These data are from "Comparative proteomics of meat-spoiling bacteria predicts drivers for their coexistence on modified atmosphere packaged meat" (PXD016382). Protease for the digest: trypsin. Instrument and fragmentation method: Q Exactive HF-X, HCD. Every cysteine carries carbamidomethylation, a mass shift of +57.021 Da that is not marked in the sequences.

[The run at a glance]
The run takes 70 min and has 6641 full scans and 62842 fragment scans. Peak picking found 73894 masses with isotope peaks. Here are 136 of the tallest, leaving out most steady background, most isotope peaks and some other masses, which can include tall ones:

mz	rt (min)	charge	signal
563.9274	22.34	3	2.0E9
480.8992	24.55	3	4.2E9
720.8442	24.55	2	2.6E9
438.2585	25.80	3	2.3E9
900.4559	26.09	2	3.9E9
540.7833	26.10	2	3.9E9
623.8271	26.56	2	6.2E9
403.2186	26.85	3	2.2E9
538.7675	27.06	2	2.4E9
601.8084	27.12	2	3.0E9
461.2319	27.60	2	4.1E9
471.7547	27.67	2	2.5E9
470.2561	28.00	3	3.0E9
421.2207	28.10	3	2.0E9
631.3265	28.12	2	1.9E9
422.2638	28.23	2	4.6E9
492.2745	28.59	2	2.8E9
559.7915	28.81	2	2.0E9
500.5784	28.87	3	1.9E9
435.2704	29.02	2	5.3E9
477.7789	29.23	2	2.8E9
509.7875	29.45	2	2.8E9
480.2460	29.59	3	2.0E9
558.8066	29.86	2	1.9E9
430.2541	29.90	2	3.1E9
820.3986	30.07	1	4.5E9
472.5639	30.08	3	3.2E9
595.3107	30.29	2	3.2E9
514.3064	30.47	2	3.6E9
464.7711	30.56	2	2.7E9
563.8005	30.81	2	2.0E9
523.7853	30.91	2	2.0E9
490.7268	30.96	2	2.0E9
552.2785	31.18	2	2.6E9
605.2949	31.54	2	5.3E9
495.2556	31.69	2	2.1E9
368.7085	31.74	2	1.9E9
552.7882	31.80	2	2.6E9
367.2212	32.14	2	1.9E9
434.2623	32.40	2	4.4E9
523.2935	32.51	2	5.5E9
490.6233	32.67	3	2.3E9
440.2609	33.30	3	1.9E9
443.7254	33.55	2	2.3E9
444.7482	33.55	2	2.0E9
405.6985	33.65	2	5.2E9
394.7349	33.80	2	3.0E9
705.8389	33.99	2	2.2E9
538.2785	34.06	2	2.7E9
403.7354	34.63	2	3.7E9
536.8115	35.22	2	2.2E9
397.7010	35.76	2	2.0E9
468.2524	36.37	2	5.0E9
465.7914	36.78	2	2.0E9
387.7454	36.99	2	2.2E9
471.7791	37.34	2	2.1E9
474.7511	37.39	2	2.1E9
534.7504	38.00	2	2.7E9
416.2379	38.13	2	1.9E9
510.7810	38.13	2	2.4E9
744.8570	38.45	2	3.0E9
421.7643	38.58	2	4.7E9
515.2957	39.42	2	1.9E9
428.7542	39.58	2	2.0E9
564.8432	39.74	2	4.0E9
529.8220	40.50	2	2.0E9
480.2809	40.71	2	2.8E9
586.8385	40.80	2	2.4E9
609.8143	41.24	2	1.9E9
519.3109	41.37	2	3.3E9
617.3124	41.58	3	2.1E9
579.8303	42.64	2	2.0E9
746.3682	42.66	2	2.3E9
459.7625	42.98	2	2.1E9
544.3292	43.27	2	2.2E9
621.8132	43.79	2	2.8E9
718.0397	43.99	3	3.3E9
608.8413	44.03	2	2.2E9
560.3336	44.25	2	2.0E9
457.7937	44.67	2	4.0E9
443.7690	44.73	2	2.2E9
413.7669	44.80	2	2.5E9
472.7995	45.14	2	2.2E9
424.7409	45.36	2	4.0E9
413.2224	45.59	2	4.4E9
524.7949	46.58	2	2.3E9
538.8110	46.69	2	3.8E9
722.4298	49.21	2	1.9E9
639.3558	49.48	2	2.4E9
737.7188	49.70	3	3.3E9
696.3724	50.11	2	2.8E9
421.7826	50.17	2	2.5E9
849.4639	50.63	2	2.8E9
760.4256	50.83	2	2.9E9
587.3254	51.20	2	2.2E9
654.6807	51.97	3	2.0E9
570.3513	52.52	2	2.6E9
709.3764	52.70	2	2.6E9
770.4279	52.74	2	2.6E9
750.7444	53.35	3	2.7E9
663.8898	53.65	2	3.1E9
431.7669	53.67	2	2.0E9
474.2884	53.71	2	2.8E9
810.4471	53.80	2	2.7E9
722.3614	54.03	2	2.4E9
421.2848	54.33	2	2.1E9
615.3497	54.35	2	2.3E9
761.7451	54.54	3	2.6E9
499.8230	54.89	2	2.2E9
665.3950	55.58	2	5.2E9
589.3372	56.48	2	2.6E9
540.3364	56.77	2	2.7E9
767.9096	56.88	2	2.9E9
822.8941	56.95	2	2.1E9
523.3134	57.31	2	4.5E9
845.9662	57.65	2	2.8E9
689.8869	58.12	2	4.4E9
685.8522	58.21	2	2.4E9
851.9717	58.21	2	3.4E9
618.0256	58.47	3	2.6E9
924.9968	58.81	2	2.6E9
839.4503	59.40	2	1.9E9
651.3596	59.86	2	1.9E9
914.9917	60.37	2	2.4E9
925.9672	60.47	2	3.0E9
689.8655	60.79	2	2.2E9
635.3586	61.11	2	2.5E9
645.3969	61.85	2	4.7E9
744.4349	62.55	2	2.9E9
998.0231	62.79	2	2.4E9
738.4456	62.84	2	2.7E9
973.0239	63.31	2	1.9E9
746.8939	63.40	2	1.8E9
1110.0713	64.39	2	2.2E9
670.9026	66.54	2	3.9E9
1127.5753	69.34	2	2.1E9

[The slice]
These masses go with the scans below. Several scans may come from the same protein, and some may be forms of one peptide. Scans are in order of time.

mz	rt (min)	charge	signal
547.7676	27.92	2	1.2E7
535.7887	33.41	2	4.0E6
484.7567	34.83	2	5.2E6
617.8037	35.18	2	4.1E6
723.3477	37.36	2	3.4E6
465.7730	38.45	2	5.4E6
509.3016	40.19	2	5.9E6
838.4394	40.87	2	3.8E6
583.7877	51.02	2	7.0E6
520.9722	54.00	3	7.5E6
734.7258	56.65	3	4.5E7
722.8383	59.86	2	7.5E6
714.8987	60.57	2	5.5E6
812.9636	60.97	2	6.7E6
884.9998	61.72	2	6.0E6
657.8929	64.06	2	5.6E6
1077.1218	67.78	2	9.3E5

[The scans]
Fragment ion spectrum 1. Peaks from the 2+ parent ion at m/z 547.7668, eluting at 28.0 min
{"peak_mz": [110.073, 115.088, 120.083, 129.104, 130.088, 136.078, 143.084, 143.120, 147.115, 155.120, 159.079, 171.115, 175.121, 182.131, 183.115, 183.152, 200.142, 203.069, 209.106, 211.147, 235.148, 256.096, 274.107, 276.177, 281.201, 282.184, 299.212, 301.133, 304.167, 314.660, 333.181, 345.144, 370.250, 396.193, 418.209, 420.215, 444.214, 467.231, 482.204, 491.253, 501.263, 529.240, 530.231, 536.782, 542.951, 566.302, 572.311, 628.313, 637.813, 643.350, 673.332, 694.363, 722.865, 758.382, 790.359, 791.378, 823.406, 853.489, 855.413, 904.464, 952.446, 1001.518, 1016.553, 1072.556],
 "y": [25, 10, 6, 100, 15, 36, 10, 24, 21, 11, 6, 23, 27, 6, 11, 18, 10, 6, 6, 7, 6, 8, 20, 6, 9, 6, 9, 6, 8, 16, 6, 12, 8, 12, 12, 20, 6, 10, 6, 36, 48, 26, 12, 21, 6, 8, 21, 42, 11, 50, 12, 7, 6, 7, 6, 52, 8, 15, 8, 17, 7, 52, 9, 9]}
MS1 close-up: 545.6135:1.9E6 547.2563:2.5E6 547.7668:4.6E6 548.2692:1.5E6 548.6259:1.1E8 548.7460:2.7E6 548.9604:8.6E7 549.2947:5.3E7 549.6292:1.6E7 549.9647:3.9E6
Marked peaks: 115.088 a2 | 136.078 immonium Y | 143.084 b2 | 175.121 y1 | 304.167 y2 | 467.231 y3 | 566.302 y4 | 694.363 y5 | 823.406 y6 | 952.446 y7
Leading candidate: AAEEQVYER
Estimated probability: 0.90
Likely co-fragmented peptide: KAVASDAPIYHASGEK, charge 3, m/z 548.63; its peaks: 147.115 y1 | 200.142 b2 | 299.212 b3 | 333.181 y3 | 370.250 b4 | 420.215 y4 | 491.253 y5 | 572.311 b6 | 628.313 y6 | 643.350 b7 | 791.378 y7 | 853.489 b9 | 904.464 y8 | 1001.518 y9 | 1016.553 b10 | 1072.556 y10

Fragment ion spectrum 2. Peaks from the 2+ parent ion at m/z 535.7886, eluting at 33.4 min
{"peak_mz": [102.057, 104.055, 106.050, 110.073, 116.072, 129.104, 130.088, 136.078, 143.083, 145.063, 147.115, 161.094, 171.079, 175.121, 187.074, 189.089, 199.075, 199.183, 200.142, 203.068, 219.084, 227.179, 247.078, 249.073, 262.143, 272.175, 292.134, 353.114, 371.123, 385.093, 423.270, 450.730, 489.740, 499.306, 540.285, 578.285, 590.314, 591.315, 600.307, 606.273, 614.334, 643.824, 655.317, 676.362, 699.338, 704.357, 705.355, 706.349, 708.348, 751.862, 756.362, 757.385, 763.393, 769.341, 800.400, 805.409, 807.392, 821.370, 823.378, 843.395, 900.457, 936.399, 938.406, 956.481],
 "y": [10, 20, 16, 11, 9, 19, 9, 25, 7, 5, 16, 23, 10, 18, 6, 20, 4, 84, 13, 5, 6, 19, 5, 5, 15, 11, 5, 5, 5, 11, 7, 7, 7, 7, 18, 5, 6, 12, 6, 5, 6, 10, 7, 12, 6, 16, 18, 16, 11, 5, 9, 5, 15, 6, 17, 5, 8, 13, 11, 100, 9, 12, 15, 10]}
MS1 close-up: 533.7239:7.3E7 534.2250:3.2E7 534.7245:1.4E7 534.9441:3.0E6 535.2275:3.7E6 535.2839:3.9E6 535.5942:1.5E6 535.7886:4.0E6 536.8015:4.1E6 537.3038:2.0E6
Marked peaks: 136.078 immonium Y | 175.121 y1 | 199.183 a2 | 227.179 b2 | 540.285 y4 | 655.317 y5 | 756.362 y6 | 843.395 y7 | 956.481 y8
Leading candidate: IISTDYTTR selected as M+1
Estimated probability: 0.99

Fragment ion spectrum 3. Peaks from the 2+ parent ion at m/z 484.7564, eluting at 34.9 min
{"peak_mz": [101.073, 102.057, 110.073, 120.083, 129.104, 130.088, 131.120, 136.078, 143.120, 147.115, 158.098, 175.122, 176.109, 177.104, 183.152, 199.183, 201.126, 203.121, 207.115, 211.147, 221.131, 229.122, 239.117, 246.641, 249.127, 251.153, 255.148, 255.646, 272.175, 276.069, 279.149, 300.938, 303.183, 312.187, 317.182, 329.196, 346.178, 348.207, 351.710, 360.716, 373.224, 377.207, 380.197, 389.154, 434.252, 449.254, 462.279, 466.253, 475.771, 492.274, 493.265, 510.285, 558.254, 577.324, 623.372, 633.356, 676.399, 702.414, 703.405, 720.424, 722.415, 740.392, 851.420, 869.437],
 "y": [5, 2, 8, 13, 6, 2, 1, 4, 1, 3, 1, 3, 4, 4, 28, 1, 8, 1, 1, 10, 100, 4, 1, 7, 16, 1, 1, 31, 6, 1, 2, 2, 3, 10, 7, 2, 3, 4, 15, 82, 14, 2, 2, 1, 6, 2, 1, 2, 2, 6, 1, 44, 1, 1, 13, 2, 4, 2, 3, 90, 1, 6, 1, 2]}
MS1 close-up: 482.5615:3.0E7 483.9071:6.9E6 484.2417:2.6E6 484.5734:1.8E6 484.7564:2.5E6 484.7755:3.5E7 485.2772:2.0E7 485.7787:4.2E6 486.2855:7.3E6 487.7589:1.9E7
Marked peaks: 102.057 immonium E | 129.104 y1-H2O | 130.088 y1-NH3 | 136.078 immonium Y | 147.115 y1 | 201.126 a2 | 229.122 b2 | 377.207 y3 | 577.324 y5 | 740.392 y6 | 851.420 y7-H2O | 869.437 y7
Leading candidate: VEYSLTEK
Estimated probability: 0.90
Likely co-fragmented peptide: TFPIHTPR, charge 2, m/z 484.78; its peaks: 175.122 y1 | 249.127 b2 | 272.175 y2 | 346.178 b3 | 373.224 y3 | 510.285 y4 | 623.372 y5 | 720.424 y6

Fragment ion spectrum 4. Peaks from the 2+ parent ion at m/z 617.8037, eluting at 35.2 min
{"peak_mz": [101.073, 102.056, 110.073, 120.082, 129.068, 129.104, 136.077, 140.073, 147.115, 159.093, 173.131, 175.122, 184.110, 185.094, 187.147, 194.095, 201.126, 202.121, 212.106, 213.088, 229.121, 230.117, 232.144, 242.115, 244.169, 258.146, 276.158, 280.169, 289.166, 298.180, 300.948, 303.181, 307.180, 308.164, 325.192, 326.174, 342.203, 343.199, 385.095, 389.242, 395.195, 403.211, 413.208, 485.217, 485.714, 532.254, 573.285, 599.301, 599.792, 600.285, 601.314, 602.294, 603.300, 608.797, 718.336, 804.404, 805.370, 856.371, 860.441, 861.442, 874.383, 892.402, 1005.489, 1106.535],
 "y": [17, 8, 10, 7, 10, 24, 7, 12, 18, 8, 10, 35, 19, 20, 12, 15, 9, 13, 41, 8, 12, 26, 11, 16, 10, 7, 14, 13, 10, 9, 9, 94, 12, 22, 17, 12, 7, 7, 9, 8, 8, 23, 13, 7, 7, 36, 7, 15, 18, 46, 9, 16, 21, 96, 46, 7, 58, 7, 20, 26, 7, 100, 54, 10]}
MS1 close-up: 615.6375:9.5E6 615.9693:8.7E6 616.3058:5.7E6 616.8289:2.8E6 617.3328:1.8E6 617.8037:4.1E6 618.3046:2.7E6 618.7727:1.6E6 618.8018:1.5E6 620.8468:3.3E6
Marked peaks: 101.073 a1 | 102.056 immonium E | 159.093 immonium W | 173.131 IS-CO internal | 175.122 y1 | 201.126 IS internal | 202.121 a2 | 212.106 b2-H2O | 213.088 b2-NH3 | 230.117 b2 | 289.166 y2 | 325.192 b3-H2O | 326.174 b3-NH3 | 343.199 b3 | 403.211 y3 | 413.208 b4-NH3 | 532.254 y4 | 608.797 p-H2O(2+) | 718.336 y5 | 805.370 y6 | 892.402 y7 | 1005.489 y8 | 1106.535 y9
Leading candidate: QTISSWENNR
Estimated probability: 0.99

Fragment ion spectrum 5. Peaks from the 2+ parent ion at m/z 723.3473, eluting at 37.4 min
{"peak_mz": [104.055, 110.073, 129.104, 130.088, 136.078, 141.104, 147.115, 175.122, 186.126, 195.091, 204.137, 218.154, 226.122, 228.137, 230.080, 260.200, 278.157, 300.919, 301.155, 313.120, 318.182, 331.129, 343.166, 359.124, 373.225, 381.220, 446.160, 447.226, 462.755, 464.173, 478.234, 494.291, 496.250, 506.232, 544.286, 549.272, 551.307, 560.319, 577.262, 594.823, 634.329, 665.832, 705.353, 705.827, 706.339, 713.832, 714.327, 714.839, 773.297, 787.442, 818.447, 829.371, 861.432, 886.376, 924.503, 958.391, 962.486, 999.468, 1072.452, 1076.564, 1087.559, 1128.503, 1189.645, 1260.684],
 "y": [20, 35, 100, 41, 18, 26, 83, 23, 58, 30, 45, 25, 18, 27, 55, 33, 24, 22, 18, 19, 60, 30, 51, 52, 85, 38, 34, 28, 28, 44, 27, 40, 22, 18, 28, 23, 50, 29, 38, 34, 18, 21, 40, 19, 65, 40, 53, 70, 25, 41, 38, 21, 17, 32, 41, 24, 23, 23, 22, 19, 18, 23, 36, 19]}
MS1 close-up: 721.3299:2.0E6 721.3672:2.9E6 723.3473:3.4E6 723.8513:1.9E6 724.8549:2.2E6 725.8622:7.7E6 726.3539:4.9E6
Marked peaks: 110.073 immonium H | 129.104 y1-H2O | 130.088 y1-NH3 | 136.078 immonium Y | 147.115 y1 | 186.126 y2-H2O | 204.137 y2 | 230.080 b2 | 301.155 y3-NH3 | 318.182 y3 | 331.129 a3 | 359.124 b3 | 447.226 y4 | 462.755 y8(2+) | 544.286 y9(2+) | 665.832 y11(2+) | 714.839 p-NH3(2+) | 773.297 b6 | 787.442 y7 | 886.376 b7 | 924.503 y8 | 999.468 b8 | 1087.559 y9 | 1128.503 b9
Leading candidate: DNEYHNILENGK
Estimated probability: 0.99

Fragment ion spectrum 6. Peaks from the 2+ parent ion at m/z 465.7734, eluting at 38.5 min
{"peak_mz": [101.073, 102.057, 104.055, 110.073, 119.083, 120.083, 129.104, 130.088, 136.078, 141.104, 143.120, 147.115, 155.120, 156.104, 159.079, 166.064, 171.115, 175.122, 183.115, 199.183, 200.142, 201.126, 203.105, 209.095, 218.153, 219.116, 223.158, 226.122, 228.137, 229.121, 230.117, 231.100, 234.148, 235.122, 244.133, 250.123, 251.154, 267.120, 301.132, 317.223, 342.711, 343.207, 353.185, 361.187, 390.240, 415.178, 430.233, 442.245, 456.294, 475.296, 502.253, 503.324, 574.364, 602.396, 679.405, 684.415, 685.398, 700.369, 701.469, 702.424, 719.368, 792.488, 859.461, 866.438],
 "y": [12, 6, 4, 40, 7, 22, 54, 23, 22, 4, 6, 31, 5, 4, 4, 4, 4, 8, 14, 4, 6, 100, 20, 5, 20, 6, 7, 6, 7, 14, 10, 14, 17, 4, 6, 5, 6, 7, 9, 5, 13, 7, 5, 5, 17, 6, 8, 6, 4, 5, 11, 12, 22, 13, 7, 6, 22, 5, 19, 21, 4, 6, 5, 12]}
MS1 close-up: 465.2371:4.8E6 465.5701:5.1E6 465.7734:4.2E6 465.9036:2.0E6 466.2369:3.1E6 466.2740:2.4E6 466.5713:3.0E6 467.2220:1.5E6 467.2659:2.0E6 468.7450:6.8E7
Marked peaks: 101.073 immonium Q | 129.104 y1-H2O | 130.088 y1-NH3 | 147.115 y1 | 201.126 a2 | 226.122 GVS-H2O internal | 229.121 b2 | 234.148 y2 | 244.133 GVS internal | 342.711 y7-H2O(2+) | 390.240 y4 | 503.324 y5 | 574.364 y6 | 684.415 y7-H2O | 685.398 y7-NH3 | 702.424 y7
Leading candidate: DIQALGVSK
Estimated probability: 0.99
Likely co-fragmented peptide: LNYHFEDSAVAK, charge 3, m/z 465.24; its peaks: 218.153 y2 | 228.137 b2 | 317.223 y3 | 475.296 y5 | 719.368 y7 | 866.438 y8

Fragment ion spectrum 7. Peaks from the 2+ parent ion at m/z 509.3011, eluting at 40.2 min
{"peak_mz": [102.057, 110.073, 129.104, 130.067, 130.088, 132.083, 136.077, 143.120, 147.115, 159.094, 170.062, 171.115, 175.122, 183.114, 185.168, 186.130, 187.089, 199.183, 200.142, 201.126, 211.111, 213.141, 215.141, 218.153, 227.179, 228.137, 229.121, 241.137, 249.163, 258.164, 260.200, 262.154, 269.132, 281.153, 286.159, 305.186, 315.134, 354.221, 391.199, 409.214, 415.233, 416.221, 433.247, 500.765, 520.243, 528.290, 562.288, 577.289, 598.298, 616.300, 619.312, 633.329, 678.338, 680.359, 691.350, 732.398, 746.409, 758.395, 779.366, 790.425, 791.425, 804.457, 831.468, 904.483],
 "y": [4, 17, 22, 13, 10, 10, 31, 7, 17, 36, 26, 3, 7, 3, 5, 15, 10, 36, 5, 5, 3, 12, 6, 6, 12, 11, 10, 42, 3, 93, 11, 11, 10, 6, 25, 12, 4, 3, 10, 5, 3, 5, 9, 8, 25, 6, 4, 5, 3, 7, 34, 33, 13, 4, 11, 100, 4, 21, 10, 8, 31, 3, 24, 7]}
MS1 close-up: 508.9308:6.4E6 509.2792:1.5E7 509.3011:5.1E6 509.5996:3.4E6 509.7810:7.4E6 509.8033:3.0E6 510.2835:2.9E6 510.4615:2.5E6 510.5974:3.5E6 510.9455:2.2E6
Marked peaks: 102.057 immonium E | 129.104 y1-H2O | 130.088 y1-NH3 | 147.115 y1 | 199.183 a2 | 227.179 b2 | 577.289 y5 | 678.338 y6 | 791.425 y7
Leading candidate: LIITSDVEK
Estimated probability: 0.90
Likely co-fragmented peptide: AKDTAEYIIEESR, charge 3, m/z 508.93; its peaks: 175.122 y1 | 200.142 b2 | 262.154 y2 | 391.199 y3 | 416.221 b4 | 520.243 y4 | 616.300 b6 | 633.329 y5 | 746.409 y6 | 779.366 b7

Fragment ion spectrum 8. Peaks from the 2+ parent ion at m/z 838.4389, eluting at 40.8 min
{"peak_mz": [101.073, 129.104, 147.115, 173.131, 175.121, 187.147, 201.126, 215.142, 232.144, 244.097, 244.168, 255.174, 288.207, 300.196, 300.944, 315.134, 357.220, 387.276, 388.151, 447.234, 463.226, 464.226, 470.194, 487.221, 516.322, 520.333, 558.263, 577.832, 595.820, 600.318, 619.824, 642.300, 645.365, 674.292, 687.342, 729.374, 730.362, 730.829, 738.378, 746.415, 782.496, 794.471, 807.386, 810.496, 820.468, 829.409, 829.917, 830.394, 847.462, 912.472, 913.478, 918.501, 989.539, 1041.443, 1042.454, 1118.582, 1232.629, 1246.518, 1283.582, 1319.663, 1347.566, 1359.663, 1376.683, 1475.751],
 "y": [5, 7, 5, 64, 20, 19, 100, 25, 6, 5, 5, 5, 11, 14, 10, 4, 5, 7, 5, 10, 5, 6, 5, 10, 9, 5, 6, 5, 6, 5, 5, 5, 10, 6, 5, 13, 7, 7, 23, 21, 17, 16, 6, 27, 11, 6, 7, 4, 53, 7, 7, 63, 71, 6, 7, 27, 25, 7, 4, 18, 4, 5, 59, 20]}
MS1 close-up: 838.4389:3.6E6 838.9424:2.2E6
Marked peaks: 173.131 a2 | 175.121 y1 | 201.126 b2 | 244.097 NE internal | 288.207 y2 | 300.196 b3 | 315.134 NEA internal | 357.220 b4 | 387.276 y3 | 388.151 GSNE internal | 516.322 y4 | 645.365 y5 | 687.342 b7 | 738.378 y14(2+) | 746.415 y6 | 829.409 b9 | 847.462 y7 | 918.501 y8 | 989.539 y9 | 1118.582 y10 | 1232.629 y11 | 1319.663 y12 | 1359.663 y13-NH3 | 1376.683 y13 | 1475.751 y14
Leading candidate: TVVGSNEAATTEEVIR
Estimated probability: 0.99

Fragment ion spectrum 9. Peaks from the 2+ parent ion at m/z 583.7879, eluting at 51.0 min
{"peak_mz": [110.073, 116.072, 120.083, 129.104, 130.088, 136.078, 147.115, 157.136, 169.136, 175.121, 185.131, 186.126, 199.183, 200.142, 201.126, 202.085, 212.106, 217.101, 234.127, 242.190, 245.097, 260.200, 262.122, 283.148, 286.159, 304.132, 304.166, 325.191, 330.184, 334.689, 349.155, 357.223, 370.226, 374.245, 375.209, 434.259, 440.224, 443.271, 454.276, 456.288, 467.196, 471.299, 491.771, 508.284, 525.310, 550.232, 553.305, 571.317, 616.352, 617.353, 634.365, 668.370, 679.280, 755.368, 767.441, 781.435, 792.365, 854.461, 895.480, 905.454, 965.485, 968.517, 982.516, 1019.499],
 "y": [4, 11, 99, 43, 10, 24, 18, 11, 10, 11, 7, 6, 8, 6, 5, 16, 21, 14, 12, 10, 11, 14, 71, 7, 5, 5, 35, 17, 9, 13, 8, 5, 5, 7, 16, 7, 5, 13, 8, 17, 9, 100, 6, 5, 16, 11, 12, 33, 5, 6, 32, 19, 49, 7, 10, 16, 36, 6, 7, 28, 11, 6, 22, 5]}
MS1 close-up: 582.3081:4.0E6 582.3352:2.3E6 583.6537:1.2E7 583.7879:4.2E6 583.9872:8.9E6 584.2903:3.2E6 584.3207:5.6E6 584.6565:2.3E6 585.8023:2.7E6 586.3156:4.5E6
Marked peaks: 120.083 immonium F | 175.121 y1 | 234.127 a2 | 245.097 b2-NH3 | 262.122 b2 | 304.166 y2 | 375.209 b3 | 550.232 y4 | 679.280 y5 | 792.365 y6 | 905.454 y7 | 1019.499 y8
Leading candidate: FNLIEMDER
Estimated probability: 0.99
Likely co-fragmented peptide: LKVDDPVSNFYPNLK, charge 3, m/z 583.65; its peaks: 147.115 y1 | 242.190 b2 | 260.200 y2 | 374.245 y3 | 456.288 b4 | 471.299 y4 | 571.317 b5 | 634.365 y5 | 668.370 b6 | 767.441 b7 | 781.435 y6 | 895.480 y7 | 968.517 b9 | 982.516 y8

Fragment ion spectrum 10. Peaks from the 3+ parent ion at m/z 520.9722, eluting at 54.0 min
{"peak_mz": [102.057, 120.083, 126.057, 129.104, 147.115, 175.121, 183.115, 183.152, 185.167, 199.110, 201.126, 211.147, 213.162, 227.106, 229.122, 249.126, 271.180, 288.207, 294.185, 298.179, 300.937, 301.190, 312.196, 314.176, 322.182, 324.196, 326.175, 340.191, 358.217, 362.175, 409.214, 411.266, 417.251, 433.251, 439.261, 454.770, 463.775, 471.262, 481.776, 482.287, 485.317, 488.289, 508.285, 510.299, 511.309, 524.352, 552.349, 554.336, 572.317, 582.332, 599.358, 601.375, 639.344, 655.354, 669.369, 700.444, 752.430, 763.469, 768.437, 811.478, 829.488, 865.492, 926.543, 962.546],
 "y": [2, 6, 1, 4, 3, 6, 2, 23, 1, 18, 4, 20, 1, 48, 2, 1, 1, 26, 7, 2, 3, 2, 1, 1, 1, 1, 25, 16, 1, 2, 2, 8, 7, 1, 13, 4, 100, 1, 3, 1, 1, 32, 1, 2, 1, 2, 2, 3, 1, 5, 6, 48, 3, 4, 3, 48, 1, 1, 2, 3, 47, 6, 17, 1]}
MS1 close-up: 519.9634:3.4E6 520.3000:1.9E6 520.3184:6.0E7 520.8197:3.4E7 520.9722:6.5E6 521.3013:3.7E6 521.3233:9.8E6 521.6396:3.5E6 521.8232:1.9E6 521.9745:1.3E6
Marked peaks: 120.083 immonium F | 129.104 y1-H2O | 147.115 y1 | 211.147 b2-NH3 | 294.185 y2 | 298.179 b3-NH3 | 409.214 y3 | 411.266 b4-NH3 | 433.251 y7(2+) | 481.776 y8(2+) | 485.317 b5 | 508.285 y4 | 582.332 b6-NH3 | 599.358 b6 | 655.354 y5 | 768.437 y6 | 865.492 y7 | 962.546 y8
Leading candidate: KVSIGNPPIFVDFK
Estimated probability: 0.99
Likely co-fragmented peptide: LPEVLAELR, charge 2, m/z 520.32; its peaks: 175.121 y1 | 288.207 y2 | 340.191 b3 | 417.251 y3 | 439.261 b4 | 488.289 y4 | 552.349 b5 | 601.375 y5 | 700.444 y6 | 752.430 b7 | 829.488 y7 | 926.543 y8

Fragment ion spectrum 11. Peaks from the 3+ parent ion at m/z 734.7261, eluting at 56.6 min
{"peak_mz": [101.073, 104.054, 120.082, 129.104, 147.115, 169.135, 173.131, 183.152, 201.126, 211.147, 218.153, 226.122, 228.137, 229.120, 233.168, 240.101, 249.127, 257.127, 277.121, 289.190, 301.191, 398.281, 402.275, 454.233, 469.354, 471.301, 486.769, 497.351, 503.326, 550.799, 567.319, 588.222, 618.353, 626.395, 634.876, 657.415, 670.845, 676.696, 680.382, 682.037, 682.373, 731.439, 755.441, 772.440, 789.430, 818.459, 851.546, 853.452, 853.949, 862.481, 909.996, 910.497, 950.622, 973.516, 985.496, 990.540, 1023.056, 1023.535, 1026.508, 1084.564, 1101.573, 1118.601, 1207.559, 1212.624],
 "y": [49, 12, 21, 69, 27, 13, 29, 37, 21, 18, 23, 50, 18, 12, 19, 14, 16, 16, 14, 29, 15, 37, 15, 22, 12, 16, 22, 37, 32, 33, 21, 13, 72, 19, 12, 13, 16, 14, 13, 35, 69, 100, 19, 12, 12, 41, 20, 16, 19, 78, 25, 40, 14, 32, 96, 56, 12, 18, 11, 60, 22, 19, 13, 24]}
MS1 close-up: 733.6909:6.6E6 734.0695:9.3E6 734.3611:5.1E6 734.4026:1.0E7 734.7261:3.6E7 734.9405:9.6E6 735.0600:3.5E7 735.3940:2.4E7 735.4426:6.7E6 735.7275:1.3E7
Marked peaks: no ion series assigned
Leading candidate: not identified

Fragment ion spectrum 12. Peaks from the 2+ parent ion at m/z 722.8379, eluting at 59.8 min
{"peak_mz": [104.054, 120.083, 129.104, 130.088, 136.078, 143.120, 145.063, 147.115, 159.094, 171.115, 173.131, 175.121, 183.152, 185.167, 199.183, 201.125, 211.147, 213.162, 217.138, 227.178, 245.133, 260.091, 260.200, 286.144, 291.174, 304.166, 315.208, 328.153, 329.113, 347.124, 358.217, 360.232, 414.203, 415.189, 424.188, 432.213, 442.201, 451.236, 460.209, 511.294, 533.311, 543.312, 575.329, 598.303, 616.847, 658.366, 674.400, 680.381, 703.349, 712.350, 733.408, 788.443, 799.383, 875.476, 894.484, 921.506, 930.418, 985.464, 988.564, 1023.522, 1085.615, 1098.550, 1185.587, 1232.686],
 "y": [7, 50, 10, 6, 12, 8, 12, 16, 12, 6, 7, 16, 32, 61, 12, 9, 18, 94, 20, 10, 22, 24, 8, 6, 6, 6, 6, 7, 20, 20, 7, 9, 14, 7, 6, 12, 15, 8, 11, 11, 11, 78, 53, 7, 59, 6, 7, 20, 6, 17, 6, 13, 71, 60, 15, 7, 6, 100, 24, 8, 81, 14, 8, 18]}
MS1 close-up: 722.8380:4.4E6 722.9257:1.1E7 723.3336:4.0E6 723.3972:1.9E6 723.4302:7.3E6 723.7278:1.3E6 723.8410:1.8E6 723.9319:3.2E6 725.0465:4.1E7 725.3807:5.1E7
Marked peaks: 120.083 immonium F | 145.063 b2 | 159.094 immonium W | 175.121 y1 | 260.091 b3 | 304.166 y2 | 329.113 b4-H2O | 347.124 b4 | 432.213 a5 | 442.201 b5-H2O | 451.236 y3 | 460.209 b5 | 598.303 y4 | 712.350 y5 | 799.383 y6 | 985.464 y7 | 1098.550 y8 | 1185.587 y9
Leading candidate: SGDSLWSNFFER
Estimated probability: 0.99

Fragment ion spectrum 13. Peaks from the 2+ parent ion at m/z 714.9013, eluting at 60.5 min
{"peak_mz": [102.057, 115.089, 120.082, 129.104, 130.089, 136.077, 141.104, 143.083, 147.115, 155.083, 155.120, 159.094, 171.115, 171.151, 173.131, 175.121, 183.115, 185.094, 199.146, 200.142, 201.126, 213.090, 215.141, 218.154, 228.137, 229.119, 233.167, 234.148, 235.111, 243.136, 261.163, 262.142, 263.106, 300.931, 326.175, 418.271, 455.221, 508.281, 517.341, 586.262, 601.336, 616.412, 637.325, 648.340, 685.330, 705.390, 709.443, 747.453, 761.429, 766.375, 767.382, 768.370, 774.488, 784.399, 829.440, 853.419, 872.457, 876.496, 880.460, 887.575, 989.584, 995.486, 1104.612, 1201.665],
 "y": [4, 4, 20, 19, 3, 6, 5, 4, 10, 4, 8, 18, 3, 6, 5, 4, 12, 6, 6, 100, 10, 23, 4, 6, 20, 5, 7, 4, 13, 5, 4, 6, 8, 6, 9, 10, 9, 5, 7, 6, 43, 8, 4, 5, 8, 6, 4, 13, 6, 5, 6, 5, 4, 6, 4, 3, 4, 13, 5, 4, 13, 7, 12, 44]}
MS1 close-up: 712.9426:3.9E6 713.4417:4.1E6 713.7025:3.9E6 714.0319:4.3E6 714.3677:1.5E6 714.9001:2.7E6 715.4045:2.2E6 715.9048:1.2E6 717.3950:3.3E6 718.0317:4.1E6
Marked peaks: 102.057 immonium E | 129.104 y1-H2O | 130.089 y1-NH3 | 147.115 y1 | 171.151 VV-CO internal | 185.094 PD-CO internal | 199.146 VV internal | 200.142 a2 | 201.126 y2-NH3 | 213.090 PD internal | 215.141 LE-CO internal | 218.154 y2 | 228.137 b2 | 229.119 DL internal | 243.136 LE internal | 326.175 IPD internal | 418.271 y4 | 455.221 PDLE internal | 517.341 y5 | 586.262 PDLEM internal | 601.336 y11(2+) | 616.412 y6 | 685.330 PDLEMV internal | 747.453 y7 | 876.496 y8 | 989.584 y9 | 1104.612 y10 | 1201.665 y11
Leading candidate: NIPDLEMVVSIAK
Estimated probability: 0.99

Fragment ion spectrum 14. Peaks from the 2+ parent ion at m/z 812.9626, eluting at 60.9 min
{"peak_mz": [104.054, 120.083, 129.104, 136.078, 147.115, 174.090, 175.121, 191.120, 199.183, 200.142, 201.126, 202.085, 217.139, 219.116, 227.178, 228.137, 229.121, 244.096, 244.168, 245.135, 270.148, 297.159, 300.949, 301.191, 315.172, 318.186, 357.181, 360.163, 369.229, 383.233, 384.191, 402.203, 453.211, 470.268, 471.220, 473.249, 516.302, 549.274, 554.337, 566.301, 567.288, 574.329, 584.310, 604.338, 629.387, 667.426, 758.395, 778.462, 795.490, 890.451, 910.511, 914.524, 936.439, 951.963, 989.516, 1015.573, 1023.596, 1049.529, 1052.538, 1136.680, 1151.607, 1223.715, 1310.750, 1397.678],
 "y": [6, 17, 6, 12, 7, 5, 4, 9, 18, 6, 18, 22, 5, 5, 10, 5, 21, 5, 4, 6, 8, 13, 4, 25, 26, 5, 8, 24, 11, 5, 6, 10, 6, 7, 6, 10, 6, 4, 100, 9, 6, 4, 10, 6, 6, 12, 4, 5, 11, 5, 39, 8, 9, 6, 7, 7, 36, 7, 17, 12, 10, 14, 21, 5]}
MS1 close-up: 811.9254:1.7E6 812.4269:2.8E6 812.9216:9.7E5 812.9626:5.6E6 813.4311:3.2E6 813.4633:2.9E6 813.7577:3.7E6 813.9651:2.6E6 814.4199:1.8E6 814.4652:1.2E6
Marked peaks: 129.104 y1-H2O | 147.115 y1 | 174.090 a2 | 199.183 LL-CO internal | 201.126 SL internal | 202.085 b2 | 227.178 LL internal | 244.096 DQ internal | 244.168 y2 | 297.159 b3-H2O | 301.191 y3 | 315.172 b3 | 357.181 LDQ internal | 383.233 y4-NH3 | 384.191 b4-H2O | 402.203 b4 | 470.268 LLDQ internal | 554.337 y6 | 584.310 b6-H2O | 667.426 y7 | 778.462 y8-NH3 | 795.490 y8 | 910.511 y9 | 1023.596 y10 | 1136.680 y11 | 1151.607 b11-NH3 | 1223.715 y12 | 1310.750 y13
Leading candidate: NSLSSLLDQIPGVGPK
Estimated probability: 0.99
Likely co-fragmented peptide: DIMLVGDIYTNLEK, charge 2, m/z 812.43; its peaks: 229.121 b2 | 360.163 b3 | 473.249 b4 | 604.338 y5 | 1052.538 y9

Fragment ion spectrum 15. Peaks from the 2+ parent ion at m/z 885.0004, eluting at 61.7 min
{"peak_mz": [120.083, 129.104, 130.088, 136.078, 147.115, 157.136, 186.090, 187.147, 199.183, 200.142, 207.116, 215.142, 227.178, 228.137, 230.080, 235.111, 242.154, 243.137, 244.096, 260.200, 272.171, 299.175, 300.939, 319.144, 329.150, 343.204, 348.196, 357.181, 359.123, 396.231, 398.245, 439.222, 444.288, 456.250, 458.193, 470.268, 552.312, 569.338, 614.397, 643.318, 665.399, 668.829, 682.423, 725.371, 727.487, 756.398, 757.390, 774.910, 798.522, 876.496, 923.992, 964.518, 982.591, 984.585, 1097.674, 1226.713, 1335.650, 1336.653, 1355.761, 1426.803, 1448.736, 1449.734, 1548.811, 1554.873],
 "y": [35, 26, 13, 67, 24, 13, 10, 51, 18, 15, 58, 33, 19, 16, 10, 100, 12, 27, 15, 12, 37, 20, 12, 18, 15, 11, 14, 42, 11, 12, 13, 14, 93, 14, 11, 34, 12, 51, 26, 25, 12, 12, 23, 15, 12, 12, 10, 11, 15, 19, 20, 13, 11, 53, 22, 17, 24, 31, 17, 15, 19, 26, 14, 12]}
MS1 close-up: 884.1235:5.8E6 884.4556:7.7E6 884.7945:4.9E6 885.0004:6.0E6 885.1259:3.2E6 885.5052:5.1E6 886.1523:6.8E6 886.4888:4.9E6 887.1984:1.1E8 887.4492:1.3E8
Marked peaks: 129.104 y1-H2O | 130.088 y1-NH3 | 147.115 y1 | 187.147 a2 | 215.142 b2 | 242.154 IGA internal | 260.200 y2 | 329.150 GAAE internal | 343.204 b4 | 396.231 b5-H2O | 444.288 y4 | 614.397 y6 | 727.487 y7 | 798.522 y8 | 876.496 p-NH3(2+) | 984.585 y10 | 1097.674 y11 | 1226.713 y12 | 1355.761 y13 | 1426.803 y14 | 1554.873 y16
Leading candidate: TIGAAEELGEALGLPSLK
Estimated probability: 0.99

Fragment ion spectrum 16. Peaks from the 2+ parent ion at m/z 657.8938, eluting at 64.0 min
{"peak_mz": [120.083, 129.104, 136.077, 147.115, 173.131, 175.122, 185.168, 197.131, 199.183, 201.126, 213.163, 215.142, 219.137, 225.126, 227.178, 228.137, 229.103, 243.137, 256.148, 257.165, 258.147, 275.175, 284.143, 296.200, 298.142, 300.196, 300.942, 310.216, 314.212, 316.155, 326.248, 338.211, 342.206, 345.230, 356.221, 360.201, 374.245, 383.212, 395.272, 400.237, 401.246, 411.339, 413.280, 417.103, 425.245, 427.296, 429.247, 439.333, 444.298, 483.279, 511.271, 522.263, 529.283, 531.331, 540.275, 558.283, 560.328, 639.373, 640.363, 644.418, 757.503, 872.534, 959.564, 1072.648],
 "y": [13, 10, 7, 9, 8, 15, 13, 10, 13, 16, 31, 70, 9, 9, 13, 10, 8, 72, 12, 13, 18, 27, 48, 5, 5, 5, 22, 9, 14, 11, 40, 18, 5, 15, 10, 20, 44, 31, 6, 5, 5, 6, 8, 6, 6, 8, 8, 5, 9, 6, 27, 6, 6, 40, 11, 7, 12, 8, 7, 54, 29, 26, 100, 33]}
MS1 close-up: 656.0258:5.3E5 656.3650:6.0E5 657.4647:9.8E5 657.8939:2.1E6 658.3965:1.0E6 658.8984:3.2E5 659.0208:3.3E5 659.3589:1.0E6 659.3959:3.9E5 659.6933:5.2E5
Marked peaks: 173.131 IS-CO internal | 175.122 y1 | 199.183 LI-CO internal | 201.126 IS internal | 215.142 a2 | 225.126 b2-H2O | 227.178 LI internal | 243.137 b2 | 257.165 y2-NH3 | 258.147 SVA internal | 296.200 LIS-H2O internal | 298.142 ISD-H2O internal | 300.196 LSV internal | 314.212 LIS internal | 316.155 ISD internal | 338.211 b3-H2O | 342.206 DIL internal | 345.230 y3 | 356.221 b3 | 413.280 ILSV internal | 425.245 b4-H2O | 444.298 y4 | 531.331 y5 | 540.275 b5-H2O | 558.283 b5 | 644.418 y6 | 757.503 y7 | 872.534 y8 | 959.564 y9 | 1072.648 y10
Leading candidate: ELISDILSVAVR
Estimated probability: 0.99

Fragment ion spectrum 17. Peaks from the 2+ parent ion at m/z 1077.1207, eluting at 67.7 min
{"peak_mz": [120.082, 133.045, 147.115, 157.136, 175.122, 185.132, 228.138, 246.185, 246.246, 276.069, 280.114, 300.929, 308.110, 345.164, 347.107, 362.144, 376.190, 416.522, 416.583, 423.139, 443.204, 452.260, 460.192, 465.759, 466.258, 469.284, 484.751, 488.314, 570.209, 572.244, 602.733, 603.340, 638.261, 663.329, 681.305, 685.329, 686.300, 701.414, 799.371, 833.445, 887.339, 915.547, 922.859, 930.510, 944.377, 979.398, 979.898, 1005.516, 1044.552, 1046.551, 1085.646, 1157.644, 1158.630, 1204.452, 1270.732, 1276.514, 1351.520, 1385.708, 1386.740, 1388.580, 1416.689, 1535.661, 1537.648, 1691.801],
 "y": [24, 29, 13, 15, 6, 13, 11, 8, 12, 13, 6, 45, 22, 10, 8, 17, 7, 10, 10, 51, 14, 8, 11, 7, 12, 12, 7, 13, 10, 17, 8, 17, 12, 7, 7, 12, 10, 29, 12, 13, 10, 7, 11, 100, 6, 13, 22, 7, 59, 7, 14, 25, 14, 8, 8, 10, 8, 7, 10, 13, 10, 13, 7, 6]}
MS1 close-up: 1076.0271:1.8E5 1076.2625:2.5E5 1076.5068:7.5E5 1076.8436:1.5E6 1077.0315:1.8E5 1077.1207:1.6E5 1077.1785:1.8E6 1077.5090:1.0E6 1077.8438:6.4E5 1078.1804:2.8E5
Marked peaks: 147.115 y1 | 246.185 y2 | 452.260 b5-NH3 | 469.284 b5 | 701.414 y7 | 915.547 y9 | 1085.646 y11
Leading candidate: AALNVLENELGLTIPVAGMVK selected as M+1
Estimated probability: 0.75
Close rivals: anything else (0.25)

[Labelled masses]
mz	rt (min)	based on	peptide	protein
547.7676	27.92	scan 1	AAEEQVYER	uvrC
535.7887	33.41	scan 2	IISTDYTTR selected as M+1	uvrC
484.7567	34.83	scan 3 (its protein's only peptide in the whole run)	VEYSLTEK	Helix-turn-helix domain-containing protein (A0AAW9KA38) (rests on one peptide)
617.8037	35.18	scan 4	QTISSWENNR	DUF3955 domain-containing protein (A0AAW9JZG4)
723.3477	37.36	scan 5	DNEYHNILENGK	divIB
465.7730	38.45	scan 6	DIQALGVSK	uvrC
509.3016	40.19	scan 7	LIITSDVEK	uvrC
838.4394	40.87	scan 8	TVVGSNEAATTEEVIR	uvrC
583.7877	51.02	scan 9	FNLIEMDER	uvrC
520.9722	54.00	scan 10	KVSIGNPPIFVDFK	divIB
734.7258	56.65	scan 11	not assigned	-
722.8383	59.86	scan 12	SGDSLWSNFFER	divIB
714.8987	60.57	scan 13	NIPDLEMVVSIAK	DUF3955 domain-containing protein (A0AAW9JZG4)
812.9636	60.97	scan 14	NSLSSLLDQIPGVGPK	uvrC
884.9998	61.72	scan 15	TIGAAEELGEALGLPSLK	uvrC
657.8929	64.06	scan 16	ELISDILSVAVR	uvrC
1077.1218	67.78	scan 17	AALNVLENELGLTIPVAGMVK selected as M+1 (uncertain)	uvrC, if the peptide is right

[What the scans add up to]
- Scans 1, 2, 6, 7, 8, 9, 14, 15 and 16: 9 peptides of UvrABC system protein C (uvrC, A0AAW9JQI7). These scans cover residues 113-121, 210-218, 238-246, 317-328, 354-362, 364-381, 420-435, 535-550 and 572-580 of its 590 residues. Scan 17 may belong here too.
- Scans 4 and 13: 2 peptides of DUF3955 domain-containing protein (RAK27_10060, A0AAW9JZG4). These scans cover residues 30-52 of its 146 residues.
- Scans 5, 10 and 12: 3 peptides of Cell division protein DivIB (divIB, A0AAW9KDE2). These scans cover residues 125-136, 179-190 and 197-210 of its 302 residues.